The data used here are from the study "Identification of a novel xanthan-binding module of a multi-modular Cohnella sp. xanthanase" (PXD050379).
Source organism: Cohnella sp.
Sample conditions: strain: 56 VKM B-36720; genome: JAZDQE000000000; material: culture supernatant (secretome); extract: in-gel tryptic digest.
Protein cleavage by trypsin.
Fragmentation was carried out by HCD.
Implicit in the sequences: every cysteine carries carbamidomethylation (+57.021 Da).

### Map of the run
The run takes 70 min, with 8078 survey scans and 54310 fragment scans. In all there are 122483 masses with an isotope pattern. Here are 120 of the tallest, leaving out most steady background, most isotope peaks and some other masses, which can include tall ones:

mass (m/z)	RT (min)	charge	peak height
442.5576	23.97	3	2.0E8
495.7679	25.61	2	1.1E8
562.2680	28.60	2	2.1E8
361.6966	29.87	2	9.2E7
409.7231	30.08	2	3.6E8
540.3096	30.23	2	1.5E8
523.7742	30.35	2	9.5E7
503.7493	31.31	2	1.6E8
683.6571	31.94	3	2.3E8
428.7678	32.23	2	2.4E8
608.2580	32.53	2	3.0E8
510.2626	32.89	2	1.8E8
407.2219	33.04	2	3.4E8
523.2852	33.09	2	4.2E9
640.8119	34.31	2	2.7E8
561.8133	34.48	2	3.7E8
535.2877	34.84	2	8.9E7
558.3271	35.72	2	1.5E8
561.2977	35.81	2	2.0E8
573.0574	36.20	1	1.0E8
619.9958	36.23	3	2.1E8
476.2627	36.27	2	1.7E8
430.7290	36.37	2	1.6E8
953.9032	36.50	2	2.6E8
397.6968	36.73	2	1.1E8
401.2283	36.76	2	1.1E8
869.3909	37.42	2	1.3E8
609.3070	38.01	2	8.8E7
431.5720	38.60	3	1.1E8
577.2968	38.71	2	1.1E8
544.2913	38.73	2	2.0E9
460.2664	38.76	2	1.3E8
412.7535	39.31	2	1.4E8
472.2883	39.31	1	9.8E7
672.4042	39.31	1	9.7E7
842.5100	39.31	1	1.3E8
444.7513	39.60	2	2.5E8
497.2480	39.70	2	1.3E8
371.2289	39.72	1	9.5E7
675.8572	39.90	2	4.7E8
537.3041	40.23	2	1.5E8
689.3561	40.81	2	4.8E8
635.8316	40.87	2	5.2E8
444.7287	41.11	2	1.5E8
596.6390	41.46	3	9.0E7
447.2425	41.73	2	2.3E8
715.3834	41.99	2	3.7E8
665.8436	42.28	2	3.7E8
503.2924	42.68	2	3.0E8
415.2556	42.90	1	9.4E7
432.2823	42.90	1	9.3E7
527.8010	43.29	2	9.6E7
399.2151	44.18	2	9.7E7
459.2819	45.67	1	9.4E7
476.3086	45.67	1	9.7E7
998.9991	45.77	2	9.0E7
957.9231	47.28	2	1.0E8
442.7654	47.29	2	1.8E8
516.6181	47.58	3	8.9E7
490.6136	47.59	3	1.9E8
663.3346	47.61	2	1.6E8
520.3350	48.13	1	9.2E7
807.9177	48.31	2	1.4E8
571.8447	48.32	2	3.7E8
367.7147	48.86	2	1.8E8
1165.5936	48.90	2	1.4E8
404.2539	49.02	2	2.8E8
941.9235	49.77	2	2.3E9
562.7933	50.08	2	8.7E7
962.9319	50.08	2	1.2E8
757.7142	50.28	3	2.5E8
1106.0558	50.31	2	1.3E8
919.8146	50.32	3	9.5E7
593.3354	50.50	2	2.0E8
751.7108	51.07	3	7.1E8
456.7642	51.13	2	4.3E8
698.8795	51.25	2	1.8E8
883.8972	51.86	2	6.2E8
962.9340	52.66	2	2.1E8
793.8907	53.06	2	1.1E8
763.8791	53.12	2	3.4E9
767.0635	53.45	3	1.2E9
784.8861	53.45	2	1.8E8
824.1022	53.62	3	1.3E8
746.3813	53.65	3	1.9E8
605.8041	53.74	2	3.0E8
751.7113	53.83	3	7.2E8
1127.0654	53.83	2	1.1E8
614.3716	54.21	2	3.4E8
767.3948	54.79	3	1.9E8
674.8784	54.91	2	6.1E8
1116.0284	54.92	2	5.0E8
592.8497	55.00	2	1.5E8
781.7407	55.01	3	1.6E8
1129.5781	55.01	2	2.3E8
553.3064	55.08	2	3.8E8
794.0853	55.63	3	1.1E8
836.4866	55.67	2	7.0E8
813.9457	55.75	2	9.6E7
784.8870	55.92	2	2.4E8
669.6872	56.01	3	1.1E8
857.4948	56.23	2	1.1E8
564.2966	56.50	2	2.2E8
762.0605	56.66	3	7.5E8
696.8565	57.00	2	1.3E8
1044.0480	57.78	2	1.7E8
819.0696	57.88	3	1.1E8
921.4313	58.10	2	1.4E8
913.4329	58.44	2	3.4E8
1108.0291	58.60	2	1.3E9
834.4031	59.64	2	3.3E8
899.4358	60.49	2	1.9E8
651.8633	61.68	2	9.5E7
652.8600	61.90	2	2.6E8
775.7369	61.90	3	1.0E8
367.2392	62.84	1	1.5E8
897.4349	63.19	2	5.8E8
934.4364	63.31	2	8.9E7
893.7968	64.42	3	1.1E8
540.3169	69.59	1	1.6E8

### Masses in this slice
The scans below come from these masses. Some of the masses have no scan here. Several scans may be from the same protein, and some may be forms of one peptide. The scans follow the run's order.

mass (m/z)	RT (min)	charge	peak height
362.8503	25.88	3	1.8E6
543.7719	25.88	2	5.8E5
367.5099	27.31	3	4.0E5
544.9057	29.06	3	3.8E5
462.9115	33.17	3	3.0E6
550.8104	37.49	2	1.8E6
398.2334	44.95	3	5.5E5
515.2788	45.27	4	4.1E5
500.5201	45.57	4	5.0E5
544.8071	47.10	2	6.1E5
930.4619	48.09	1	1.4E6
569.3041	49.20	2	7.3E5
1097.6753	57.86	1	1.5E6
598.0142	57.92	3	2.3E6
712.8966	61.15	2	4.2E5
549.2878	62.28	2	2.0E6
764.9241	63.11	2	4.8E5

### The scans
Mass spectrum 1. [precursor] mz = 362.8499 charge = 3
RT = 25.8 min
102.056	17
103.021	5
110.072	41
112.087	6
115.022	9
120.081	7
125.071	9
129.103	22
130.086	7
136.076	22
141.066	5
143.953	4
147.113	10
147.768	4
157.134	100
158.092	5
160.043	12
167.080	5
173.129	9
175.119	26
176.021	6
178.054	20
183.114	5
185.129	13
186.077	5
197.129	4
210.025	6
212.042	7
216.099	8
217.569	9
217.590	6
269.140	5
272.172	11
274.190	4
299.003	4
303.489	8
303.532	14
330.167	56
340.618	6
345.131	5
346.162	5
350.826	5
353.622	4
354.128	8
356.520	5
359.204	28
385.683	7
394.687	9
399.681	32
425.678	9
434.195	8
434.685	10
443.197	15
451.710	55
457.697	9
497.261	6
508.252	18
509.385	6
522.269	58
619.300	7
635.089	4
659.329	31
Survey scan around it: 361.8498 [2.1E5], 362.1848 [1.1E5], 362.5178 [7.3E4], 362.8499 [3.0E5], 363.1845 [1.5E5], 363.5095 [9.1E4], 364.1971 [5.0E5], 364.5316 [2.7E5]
Sequence: AINEHYSPR
Match confidence: 0.99
Matched peaks: 102.06 immonium E, 110.07 immonium H, 112.09 immonium R-NH3, 136.08 immonium Y, 157.13 a2, 158.09 y1-NH3, 175.12 y1, 185.13 b2, 272.17 y2, 330.17 y5++, 359.20 y3, 385.68 y6-H2O++, 394.69 y6++, 443.20 y7-NH3++, 451.71 y7++, 508.25 y8++, 522.27 y4, 659.33 y5

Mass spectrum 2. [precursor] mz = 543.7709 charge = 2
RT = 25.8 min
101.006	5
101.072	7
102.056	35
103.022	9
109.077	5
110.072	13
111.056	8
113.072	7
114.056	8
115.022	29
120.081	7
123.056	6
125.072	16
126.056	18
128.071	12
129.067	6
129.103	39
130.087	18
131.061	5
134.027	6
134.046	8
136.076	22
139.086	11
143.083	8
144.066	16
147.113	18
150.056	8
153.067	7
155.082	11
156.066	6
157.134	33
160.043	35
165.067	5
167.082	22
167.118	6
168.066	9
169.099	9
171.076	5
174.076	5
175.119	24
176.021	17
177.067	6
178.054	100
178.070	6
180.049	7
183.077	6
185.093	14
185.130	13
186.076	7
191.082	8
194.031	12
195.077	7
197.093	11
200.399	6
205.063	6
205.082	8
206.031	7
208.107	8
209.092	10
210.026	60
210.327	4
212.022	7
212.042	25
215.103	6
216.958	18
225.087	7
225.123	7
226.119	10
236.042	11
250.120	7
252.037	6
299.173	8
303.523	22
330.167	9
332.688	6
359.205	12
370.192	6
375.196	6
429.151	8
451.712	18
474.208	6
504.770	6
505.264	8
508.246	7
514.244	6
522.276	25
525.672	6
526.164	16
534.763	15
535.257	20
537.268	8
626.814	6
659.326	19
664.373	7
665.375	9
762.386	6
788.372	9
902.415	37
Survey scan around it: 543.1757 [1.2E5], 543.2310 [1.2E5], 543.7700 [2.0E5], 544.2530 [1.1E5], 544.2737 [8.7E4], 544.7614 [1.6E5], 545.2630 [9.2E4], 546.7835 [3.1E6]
Same neutral mass as scan 1, at another charge and at about the same time. The peaks in common include scan 1's b2, y1, y3, y4, y5, y5++, y7++ and y8++.
Sequence: AINEHYSPR
Match confidence: 0.99
Matched peaks: 102.06 immonium E, 110.07 immonium H, 136.08 immonium Y, 157.13 a2, 167.12 b2-H2O, 175.12 y1, 185.13 b2, 299.17 b3, 330.17 y5++, 359.21 y3, 451.71 y7++, 508.25 y8++, 522.28 y4, 534.76 precursor-H2O++, 535.26 precursor-NH3++, 659.33 y5, 788.37 y6, 902.42 y7

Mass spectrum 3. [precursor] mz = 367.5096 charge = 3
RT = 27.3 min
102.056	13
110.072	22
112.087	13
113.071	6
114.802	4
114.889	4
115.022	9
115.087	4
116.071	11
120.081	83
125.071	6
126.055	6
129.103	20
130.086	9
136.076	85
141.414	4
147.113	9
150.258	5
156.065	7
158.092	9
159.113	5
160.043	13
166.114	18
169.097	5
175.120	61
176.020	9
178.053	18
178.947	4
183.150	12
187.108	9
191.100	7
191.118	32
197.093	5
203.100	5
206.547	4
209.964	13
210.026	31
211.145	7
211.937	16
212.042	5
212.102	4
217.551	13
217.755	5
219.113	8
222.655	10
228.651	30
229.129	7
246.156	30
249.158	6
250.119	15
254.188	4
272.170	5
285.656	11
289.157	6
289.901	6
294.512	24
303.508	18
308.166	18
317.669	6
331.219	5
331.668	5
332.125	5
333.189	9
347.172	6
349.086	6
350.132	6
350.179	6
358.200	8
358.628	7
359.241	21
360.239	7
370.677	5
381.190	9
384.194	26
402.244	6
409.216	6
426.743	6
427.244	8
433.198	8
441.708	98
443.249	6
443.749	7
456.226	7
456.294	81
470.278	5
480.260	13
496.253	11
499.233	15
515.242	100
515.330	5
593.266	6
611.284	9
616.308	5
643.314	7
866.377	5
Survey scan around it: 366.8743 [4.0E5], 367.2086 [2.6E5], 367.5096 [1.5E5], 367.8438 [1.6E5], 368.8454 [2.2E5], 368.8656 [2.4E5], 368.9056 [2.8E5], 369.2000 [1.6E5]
Sequence: none found

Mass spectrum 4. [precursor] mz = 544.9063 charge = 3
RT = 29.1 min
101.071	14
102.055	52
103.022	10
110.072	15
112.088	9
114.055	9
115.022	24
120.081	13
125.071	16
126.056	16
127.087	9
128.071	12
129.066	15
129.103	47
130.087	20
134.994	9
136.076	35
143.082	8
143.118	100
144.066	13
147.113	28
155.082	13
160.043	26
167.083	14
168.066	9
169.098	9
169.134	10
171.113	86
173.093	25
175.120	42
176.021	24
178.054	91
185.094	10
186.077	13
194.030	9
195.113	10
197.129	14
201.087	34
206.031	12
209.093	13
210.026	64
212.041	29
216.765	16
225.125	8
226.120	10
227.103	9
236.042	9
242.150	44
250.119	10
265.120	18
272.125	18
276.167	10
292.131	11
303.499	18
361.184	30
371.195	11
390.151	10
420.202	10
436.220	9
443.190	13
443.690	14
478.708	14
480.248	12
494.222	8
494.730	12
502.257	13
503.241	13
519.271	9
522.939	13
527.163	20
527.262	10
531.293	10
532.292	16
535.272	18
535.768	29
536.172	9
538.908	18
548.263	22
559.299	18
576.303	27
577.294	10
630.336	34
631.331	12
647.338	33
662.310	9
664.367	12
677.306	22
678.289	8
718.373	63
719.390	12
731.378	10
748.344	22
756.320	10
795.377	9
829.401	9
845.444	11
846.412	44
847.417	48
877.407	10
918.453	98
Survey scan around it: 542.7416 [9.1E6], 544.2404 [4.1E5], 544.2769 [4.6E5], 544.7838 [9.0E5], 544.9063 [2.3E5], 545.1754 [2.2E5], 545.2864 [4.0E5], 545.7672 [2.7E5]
Sequence: GGGFHYHEAEQMNR
Match confidence: 0.90
Matched peaks: 101.07 immonium Q, 102.06 immonium E, 110.07 immonium H, 112.09 immonium R-NH3, 120.08 immonium F, 136.08 immonium Y, 175.12 y1, 420.20 y3, 443.19 b8++, 443.69 b8++ iso1, 478.71 b9++, 538.91 precursor-H2O+++, 548.26 y4, 677.31 y5, 748.34 y6, 756.32 b7

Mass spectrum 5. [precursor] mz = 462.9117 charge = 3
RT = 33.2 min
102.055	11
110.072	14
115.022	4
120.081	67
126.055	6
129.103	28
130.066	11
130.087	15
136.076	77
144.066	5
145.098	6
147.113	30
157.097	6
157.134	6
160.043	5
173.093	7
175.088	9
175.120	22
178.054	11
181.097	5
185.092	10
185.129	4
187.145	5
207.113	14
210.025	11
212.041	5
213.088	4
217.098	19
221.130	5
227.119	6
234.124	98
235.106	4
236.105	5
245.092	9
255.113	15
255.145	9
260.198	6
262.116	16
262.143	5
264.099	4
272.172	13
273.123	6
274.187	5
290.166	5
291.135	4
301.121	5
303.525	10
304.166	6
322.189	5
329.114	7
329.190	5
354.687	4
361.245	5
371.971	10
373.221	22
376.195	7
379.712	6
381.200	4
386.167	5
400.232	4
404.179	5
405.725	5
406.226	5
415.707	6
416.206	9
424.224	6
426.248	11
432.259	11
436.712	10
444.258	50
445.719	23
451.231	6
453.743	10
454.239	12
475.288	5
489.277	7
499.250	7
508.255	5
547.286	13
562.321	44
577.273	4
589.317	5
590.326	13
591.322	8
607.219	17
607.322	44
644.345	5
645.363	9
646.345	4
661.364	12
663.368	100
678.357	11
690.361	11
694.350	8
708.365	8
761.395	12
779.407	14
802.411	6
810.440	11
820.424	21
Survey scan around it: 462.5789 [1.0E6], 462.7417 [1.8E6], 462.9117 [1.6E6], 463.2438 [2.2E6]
Sequence: LAHEGVTAYATPR at M+1
Match confidence: 0.99
Matched peaks: 102.06 immonium E, 110.07 immonium H, 136.08 immonium Y, 157.13 a2, 175.12 y1, 185.13 b2, 255.15 y2-NH3, 272.17 y2, 304.17 b6++, 322.19 b3, 354.69 b7++, 373.22 y3, 381.20 b8-H2O++, 426.25 y4-H2O, 444.26 y4, 451.23 b4, 508.26 b5, 589.32 b6-H2O, 590.33 b6-H2O iso1, 607.32 b6, 678.36 y6, 690.36 b7-H2O, 708.37 b7, 761.40 b8-H2O, 779.41 b8

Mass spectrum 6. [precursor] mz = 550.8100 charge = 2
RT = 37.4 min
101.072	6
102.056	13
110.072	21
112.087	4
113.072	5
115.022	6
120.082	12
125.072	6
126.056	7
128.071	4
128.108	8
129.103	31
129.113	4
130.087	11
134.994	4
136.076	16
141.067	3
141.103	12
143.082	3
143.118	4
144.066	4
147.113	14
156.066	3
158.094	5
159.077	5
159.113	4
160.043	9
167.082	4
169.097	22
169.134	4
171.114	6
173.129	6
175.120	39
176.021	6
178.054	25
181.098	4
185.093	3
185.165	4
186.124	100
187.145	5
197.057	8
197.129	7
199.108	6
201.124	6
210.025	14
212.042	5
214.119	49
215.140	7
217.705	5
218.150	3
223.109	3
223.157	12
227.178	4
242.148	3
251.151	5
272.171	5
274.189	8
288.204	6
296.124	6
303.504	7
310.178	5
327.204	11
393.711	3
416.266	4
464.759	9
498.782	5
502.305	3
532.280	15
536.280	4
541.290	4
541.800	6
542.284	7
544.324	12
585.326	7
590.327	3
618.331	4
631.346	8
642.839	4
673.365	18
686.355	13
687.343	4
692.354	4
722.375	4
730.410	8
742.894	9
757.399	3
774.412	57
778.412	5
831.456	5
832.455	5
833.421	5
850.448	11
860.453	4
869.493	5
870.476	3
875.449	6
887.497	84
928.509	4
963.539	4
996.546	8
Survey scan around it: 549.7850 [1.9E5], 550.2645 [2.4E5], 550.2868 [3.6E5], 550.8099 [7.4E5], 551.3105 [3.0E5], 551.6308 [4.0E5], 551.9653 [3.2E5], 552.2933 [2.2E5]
Sequence: NVLTEQQIR
Match confidence: 0.99
Matched peaks: 101.07 immonium Q, 102.06 immonium E, 112.09 immonium R-NH3, 129.11 immonium R, 158.09 y1-NH3, 175.12 y1, 186.12 a2, 187.15 int(LT-CO), 197.13 int(LT-H2O), 214.12 b2, 215.14 int(LT), 288.20 y2, 310.18 b3-NH3, 327.20 b3, 416.27 y3, 541.80 precursor-H2O++, 544.32 y4, 673.37 y5, 774.41 y6, 869.49 y7-H2O, 870.48 y7-NH3, 887.50 y7

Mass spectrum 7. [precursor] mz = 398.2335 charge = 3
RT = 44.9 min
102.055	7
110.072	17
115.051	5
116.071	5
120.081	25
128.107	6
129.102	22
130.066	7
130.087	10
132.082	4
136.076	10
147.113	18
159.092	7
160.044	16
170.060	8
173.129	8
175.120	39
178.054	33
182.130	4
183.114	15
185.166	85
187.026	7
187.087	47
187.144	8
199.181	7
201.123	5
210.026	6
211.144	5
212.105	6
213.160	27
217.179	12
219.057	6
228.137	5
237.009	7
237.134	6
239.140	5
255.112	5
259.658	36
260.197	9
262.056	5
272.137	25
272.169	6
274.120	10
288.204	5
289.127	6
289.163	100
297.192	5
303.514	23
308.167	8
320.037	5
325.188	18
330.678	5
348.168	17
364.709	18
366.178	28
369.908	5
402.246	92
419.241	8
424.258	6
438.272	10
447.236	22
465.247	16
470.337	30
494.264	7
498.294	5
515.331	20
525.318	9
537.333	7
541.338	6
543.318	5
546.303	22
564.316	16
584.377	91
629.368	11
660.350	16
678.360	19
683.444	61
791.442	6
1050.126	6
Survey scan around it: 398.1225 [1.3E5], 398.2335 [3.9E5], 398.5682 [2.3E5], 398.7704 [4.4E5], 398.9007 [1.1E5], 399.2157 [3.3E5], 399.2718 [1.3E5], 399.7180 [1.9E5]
Sequence: EVHVVNLLNR
Match confidence: 0.99
Matched peaks: 102.06 a1, 110.07 immonium H, 175.12 y1, 201.12 a2, 272.14 y2-NH3, 289.16 y2, 330.68 b6-H2O++, 348.17 b3-H2O, 366.18 b3, 402.25 y3, 447.24 b4-H2O, 465.25 b4, 515.33 y4, 546.30 b5-H2O, 564.32 b5, 629.37 y5, 660.35 b6-H2O, 678.36 b6, 791.44 b7
Further peaks fit a co-eluting peptide: IVNPLIK [z=2] - 147.11 y1, 213.16 b2, 260.20 y2, 424.26 b4, 470.34 y4, 584.38 y5, 683.44 y6

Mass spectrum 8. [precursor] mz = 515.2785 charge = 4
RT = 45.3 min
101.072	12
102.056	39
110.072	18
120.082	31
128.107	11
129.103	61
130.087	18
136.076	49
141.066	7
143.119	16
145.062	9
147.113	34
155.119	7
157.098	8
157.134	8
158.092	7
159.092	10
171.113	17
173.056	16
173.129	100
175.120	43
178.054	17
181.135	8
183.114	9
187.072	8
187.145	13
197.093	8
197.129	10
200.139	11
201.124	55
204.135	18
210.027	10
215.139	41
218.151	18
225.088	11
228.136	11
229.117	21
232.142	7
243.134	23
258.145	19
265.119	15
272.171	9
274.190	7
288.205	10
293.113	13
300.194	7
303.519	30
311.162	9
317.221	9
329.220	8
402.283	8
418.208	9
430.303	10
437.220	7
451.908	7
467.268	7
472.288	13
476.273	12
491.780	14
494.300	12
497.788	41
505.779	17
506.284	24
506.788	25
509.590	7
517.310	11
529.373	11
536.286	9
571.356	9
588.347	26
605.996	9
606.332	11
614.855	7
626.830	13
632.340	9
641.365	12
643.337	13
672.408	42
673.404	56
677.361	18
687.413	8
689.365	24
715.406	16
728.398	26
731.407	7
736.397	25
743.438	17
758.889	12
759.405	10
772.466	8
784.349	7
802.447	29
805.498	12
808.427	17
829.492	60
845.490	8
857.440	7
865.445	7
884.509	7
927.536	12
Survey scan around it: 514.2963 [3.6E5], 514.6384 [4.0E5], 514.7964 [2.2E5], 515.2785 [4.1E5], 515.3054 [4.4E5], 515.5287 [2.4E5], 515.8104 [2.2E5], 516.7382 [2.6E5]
Sequence: LESIVYHEELGTVADKVR
Match confidence: 0.99
Matched peaks: 102.06 immonium E, 110.07 immonium H, 136.08 immonium Y, 158.09 y1-NH3, 175.12 y1, 215.14 a2, 243.13 b2, 274.19 y2, 402.28 y3, 451.91 y12+++, 517.31 y4, 588.35 y5, 606.00 y16+++, 606.33 y16+++ iso1, 677.36 y12++, 687.41 y6, 758.89 y13++, 808.43 y14++, 845.49 y8

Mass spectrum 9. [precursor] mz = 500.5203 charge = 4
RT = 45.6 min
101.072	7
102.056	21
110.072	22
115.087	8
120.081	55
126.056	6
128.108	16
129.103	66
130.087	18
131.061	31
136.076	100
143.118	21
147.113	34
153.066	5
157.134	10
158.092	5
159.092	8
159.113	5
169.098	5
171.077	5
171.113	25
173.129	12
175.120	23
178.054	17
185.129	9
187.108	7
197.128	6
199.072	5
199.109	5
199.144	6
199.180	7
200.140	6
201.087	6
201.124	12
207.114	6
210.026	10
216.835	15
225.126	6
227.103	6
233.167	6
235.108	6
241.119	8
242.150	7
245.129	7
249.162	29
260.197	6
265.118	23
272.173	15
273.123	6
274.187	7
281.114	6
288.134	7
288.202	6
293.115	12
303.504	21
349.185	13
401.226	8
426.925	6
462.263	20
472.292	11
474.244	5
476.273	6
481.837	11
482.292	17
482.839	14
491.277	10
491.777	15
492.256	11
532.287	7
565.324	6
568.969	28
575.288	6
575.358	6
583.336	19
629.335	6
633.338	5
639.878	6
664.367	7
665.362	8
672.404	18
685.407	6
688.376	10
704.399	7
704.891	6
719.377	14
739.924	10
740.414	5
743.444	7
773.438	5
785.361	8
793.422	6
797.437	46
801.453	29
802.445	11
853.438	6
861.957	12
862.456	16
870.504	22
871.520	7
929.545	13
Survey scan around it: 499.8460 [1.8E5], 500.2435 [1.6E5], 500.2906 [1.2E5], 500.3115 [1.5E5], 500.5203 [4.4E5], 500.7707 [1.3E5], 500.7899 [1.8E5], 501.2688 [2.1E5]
Sequence: IYEDAELHVKPELLSSR
Match confidence: 0.99
Matched peaks: 102.06 immonium E, 110.07 immonium H, 136.08 immonium Y, 158.09 y1-NH3, 175.12 y1, 249.16 a2, 349.19 y3, 401.23 y7++, 426.93 y11+++, 462.26 y4, 575.36 y5, 583.34 y10++, 629.34 y16+++, 639.88 y11++, 704.40 y6, 739.92 y13++, 797.44 y14++, 801.45 y7, 853.44 y15-NH3++, 861.96 y15++, 862.46 y15++ iso1, 929.55 y8

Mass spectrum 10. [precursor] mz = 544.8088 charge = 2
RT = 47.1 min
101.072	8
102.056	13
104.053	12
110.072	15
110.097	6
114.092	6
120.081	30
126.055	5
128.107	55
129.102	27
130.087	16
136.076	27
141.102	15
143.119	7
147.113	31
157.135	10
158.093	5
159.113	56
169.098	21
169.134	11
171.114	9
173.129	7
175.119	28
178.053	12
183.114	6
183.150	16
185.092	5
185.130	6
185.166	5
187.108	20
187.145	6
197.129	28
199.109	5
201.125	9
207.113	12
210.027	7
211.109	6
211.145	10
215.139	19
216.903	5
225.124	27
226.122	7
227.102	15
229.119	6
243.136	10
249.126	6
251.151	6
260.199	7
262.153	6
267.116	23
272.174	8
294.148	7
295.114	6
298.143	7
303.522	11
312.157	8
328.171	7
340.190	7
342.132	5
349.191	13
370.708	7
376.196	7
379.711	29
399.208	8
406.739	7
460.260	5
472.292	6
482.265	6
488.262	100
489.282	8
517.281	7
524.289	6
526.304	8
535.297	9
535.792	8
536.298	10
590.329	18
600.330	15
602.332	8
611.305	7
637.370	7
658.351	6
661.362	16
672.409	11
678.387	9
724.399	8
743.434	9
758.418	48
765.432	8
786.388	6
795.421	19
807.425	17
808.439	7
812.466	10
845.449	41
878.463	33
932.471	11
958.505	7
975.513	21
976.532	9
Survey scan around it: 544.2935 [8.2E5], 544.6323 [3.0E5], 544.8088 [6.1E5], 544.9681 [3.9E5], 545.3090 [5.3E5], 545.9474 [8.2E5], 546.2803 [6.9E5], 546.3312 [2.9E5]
Sequence: IPAEAEFAIK
Match confidence: 0.95
Matched peaks: 102.06 immonium E, 120.08 immonium F, 129.10 y1-H2O, 130.09 y1-NH3, 147.11 y1, 183.15 a2, 211.15 b2, 260.20 y2, 298.14 int(PAE), 482.27 b5, 488.26 y9++, 535.79 precursor-H2O++, 536.30 precursor-NH3++, 590.33 y5-NH3, 611.31 b6, 661.36 y6-NH3, 678.39 y6, 807.43 y7, 878.46 y8, 958.51 y9-NH3, 975.51 y9

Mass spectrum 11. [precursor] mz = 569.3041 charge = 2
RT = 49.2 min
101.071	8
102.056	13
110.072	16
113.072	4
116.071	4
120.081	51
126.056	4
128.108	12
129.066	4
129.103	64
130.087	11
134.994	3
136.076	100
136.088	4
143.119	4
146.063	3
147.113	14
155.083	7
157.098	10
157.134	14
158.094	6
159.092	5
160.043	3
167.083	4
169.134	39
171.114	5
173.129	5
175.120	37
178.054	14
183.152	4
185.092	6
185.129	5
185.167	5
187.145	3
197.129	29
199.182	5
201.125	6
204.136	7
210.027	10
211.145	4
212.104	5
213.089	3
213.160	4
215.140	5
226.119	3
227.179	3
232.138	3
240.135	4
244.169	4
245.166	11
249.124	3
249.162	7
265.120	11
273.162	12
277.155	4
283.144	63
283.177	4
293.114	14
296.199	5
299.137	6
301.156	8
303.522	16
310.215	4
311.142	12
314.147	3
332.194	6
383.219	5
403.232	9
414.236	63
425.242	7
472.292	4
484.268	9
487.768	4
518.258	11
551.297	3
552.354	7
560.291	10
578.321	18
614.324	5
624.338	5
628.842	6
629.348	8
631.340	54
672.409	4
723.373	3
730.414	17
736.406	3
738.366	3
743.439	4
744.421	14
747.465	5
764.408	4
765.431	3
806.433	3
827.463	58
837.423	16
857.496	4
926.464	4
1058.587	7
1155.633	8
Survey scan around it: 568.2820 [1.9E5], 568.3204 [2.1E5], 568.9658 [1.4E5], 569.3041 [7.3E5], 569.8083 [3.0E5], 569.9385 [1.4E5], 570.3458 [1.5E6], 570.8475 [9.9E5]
Sequence: YFPVLDAQGK
Match confidence: 0.99
Matched peaks: 101.07 immonium Q, 120.08 immonium F, 129.10 y1-H2O, 130.09 y1-NH3, 136.08 immonium Y, 147.11 y1, 169.13 int(PV-CO), 185.17 int(VL-CO), 197.13 int(PV), 204.14 y2, 213.16 int(VL), 283.14 a2, 310.22 int(PVL), 311.14 b2, 332.19 y3, 403.23 y4, 414.24 y8++, 425.24 int(PVLD), 487.77 y9++, 518.26 y5, 560.29 precursor-H2O++, 614.32 y6-NH3, 624.34 int(PVLDAQ), 631.34 y6, 730.41 y7, 827.46 y8
Further peaks fit a co-eluting peptide: GVYETPGGSILFTAHR [z=3] - 157.10 b2, 175.12 y1, 383.22 y3, 484.27 y4, 744.42 y6, 1155.63 y11

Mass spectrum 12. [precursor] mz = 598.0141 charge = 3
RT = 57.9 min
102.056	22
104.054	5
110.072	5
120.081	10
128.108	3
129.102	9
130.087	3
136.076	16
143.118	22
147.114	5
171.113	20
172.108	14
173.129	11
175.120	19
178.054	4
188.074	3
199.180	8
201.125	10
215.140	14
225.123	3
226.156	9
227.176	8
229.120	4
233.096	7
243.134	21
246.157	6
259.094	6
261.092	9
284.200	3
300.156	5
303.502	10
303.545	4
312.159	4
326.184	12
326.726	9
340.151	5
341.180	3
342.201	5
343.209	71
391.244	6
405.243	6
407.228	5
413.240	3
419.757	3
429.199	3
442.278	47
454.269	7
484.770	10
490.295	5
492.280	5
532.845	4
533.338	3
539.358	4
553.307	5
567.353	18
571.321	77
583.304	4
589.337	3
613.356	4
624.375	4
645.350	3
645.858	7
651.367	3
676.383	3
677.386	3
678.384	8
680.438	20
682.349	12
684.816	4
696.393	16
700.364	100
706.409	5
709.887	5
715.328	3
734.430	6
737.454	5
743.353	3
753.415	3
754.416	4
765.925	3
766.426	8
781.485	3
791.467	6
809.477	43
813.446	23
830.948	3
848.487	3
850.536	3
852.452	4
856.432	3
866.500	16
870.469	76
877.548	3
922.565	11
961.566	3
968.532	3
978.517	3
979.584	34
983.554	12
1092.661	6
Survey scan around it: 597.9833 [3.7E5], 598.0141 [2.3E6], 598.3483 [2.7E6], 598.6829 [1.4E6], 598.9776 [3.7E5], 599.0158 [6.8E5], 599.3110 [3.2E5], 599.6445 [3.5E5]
Sequence: PKDLLLEIGLEEVPAR
Match confidence: 0.99
Matched peaks: 102.06 immonium E, 143.12 int(IG-CO), 171.11 int(IG), 172.11 y3++, 175.12 y1, 199.18 int(LL-CO), 201.13 int(DL-CO), 215.14 int(LE-CO), 225.12 int(LE-H2O), 226.16 b2, 227.18 int(LL), 229.12 int(DL), 243.13 int(LE), 246.16 y2, 259.09 int(EE), 284.20 int(IGL), 300.16 int(EIG), 326.18 y3-NH3, 341.18 b3, 342.20 int(DLL), 343.21 y3, 405.24 b7++, 407.23 y7++, 413.24 int(LEIG), 429.20 int(GLEE), 442.28 y4, 454.27 b4, 490.30 b9++, 492.28 y9++, 539.36 a5, 553.31 y5-H2O, 567.35 b5, 571.32 y5, 680.44 b6, 682.35 y6-H2O, 700.36 y6, 781.49 a7, 791.47 b7-H2O, 809.48 b7, 813.45 y7, 852.45 y8-H2O, 870.47 y8, 922.57 b8, 961.57 b9-H2O, 979.58 b9, 983.55 y9, 1092.66 b10

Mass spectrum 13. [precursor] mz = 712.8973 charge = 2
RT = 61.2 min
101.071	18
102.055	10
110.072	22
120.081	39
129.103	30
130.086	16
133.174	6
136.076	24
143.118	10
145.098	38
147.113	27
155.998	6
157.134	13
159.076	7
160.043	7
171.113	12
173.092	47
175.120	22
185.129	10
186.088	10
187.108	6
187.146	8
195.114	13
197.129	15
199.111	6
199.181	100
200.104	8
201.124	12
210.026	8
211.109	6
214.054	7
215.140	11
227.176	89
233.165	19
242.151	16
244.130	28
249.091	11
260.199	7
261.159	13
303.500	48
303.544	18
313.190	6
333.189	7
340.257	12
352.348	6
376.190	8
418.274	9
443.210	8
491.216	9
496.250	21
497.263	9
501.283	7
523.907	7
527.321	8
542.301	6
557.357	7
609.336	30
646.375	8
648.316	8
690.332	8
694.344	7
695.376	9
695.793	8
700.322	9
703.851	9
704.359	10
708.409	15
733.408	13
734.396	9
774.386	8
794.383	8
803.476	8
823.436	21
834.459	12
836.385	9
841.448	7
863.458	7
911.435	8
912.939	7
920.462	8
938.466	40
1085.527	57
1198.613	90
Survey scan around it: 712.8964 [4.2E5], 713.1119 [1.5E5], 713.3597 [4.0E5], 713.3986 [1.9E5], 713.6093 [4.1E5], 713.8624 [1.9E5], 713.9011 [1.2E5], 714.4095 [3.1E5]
Sequence: IILFDDVLYTGR
Match confidence: 0.99
Matched peaks: 120.08 immonium F, 136.08 immonium Y, 159.08 int(TG), 175.12 y1, 199.18 a2, 227.18 b2, 233.17 int(LF-CO), 261.16 int(LF), 333.19 y3, 340.26 b3, 376.19 int(LFD), 491.22 int(LFDD), 496.25 y4, 609.34 y5, 708.41 y6, 823.44 y7, 920.46 y8-H2O, 938.47 y8, 1085.53 y9, 1198.61 y10

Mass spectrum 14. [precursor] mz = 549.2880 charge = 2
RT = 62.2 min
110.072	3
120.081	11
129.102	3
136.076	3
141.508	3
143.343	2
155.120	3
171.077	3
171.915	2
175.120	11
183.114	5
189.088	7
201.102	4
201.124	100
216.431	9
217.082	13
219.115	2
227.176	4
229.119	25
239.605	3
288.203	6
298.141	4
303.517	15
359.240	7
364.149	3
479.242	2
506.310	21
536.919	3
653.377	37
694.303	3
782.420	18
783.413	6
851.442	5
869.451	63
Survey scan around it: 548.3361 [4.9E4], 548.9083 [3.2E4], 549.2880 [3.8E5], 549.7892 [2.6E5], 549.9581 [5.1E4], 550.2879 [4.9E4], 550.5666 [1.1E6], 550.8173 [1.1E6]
Sequence: DLSEFFALR
Match confidence: 0.99
Matched peaks: 120.08 immonium F, 175.12 y1, 189.09 int(SE-CO), 201.12 a2, 217.08 int(SE), 219.12 int(FA), 229.12 b2, 288.20 y2, 298.14 b3-H2O, 359.24 y3, 364.15 int(SEF), 506.31 y4, 653.38 y5, 782.42 y6, 851.44 y7-H2O, 869.45 y7

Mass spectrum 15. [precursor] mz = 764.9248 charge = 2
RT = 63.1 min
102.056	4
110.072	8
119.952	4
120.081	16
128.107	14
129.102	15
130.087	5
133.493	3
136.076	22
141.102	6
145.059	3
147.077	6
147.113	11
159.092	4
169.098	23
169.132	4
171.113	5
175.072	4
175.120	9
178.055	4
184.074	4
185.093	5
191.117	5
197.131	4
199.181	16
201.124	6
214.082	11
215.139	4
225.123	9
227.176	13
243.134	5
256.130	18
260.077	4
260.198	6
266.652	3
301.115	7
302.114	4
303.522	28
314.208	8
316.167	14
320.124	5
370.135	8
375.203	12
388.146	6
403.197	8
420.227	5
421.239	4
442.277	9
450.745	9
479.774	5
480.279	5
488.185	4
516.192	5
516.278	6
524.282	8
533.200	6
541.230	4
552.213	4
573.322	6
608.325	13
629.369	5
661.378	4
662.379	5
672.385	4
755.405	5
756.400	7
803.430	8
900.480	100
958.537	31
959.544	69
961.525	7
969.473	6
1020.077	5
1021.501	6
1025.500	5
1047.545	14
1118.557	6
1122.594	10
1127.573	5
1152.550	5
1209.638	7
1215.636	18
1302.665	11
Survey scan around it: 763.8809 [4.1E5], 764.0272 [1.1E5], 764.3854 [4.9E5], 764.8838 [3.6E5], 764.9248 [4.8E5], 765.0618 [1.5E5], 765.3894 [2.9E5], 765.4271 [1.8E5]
Sequence: LLSPAFPMVMPGIR
Match confidence: 0.99
Matched peaks: 120.08 immonium F, 175.12 y1, 199.18 a2, 227.18 b2, 256.13 int(SPA), 314.21 b3, 316.17 int(PAF), 403.20 int(SPAF), 442.28 y4, 450.75 y8++, 524.28 y9++, 573.32 y5, 608.33 y11++, 629.37 b6, 672.39 y6, 756.40 precursor-NH3++, 803.43 y7, 900.48 y8, 1047.55 y9, 1215.64 y11, 1302.67 y12

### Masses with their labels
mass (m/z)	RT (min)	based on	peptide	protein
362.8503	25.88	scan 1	AINEHYSPR	glyS
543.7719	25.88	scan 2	AINEHYSPR	glyS
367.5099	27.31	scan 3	not assigned	-
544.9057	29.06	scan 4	GGGFHYHEAEQMNR	UbiD family decarboxylase (A0ABT6TBS2)
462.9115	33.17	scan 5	LAHEGVTAYATPR at M+1	glyS
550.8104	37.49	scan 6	NVLTEQQIR	glyS
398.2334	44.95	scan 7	EVHVVNLLNR	6-phospho-beta-glucosidase (A0ABT6TQU3)
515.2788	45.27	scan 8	LESIVYHEELGTVADKVR	glyS
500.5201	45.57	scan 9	IYEDAELHVKPELLSSR	6-phospho-beta-glucosidase (A0ABT6TQU3)
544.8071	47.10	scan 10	IPAEAEFAIK	UbiD family decarboxylase (A0ABT6TBS2)
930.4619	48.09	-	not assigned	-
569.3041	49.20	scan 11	YFPVLDAQGK	glyS
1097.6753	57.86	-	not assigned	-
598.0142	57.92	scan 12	PKDLLLEIGLEEVPAR	glyS
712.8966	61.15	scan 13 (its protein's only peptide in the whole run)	IILFDDVLYTGR	pyrR (rests on one peptide)
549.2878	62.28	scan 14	DLSEFFALR	glyS
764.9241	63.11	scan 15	LLSPAFPMVMPGIR	UbiD family decarboxylase (A0ABT6TBS2)

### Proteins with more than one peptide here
- Scans 1, 2, 5, 6, 8, 11, 12 and 14: 7 peptides of Glycine--tRNA ligase beta subunit (glyS, A0ABT6TID9, Cohnella hashimotonis). These scans cover residues 2-17, 39-51, 284-293, 346-363, 429-437, 527-535 and 538-546 of its 695 residues.
- Scans 4, 10 and 15: 3 peptides of UbiD family decarboxylase (KB449_04795, A0ABT6TBS2, Cohnella hashimotonis). These scans cover residues 192-205, 257-266 and 331-344 of its 591 residues.
- Scans 7 and 9: 2 peptides of 6-phospho-beta-glucosidase (KB449_27195, A0ABT6TQU3, Cohnella hashimotonis). These scans cover residues 282-298 and 320-329 of its 426 residues.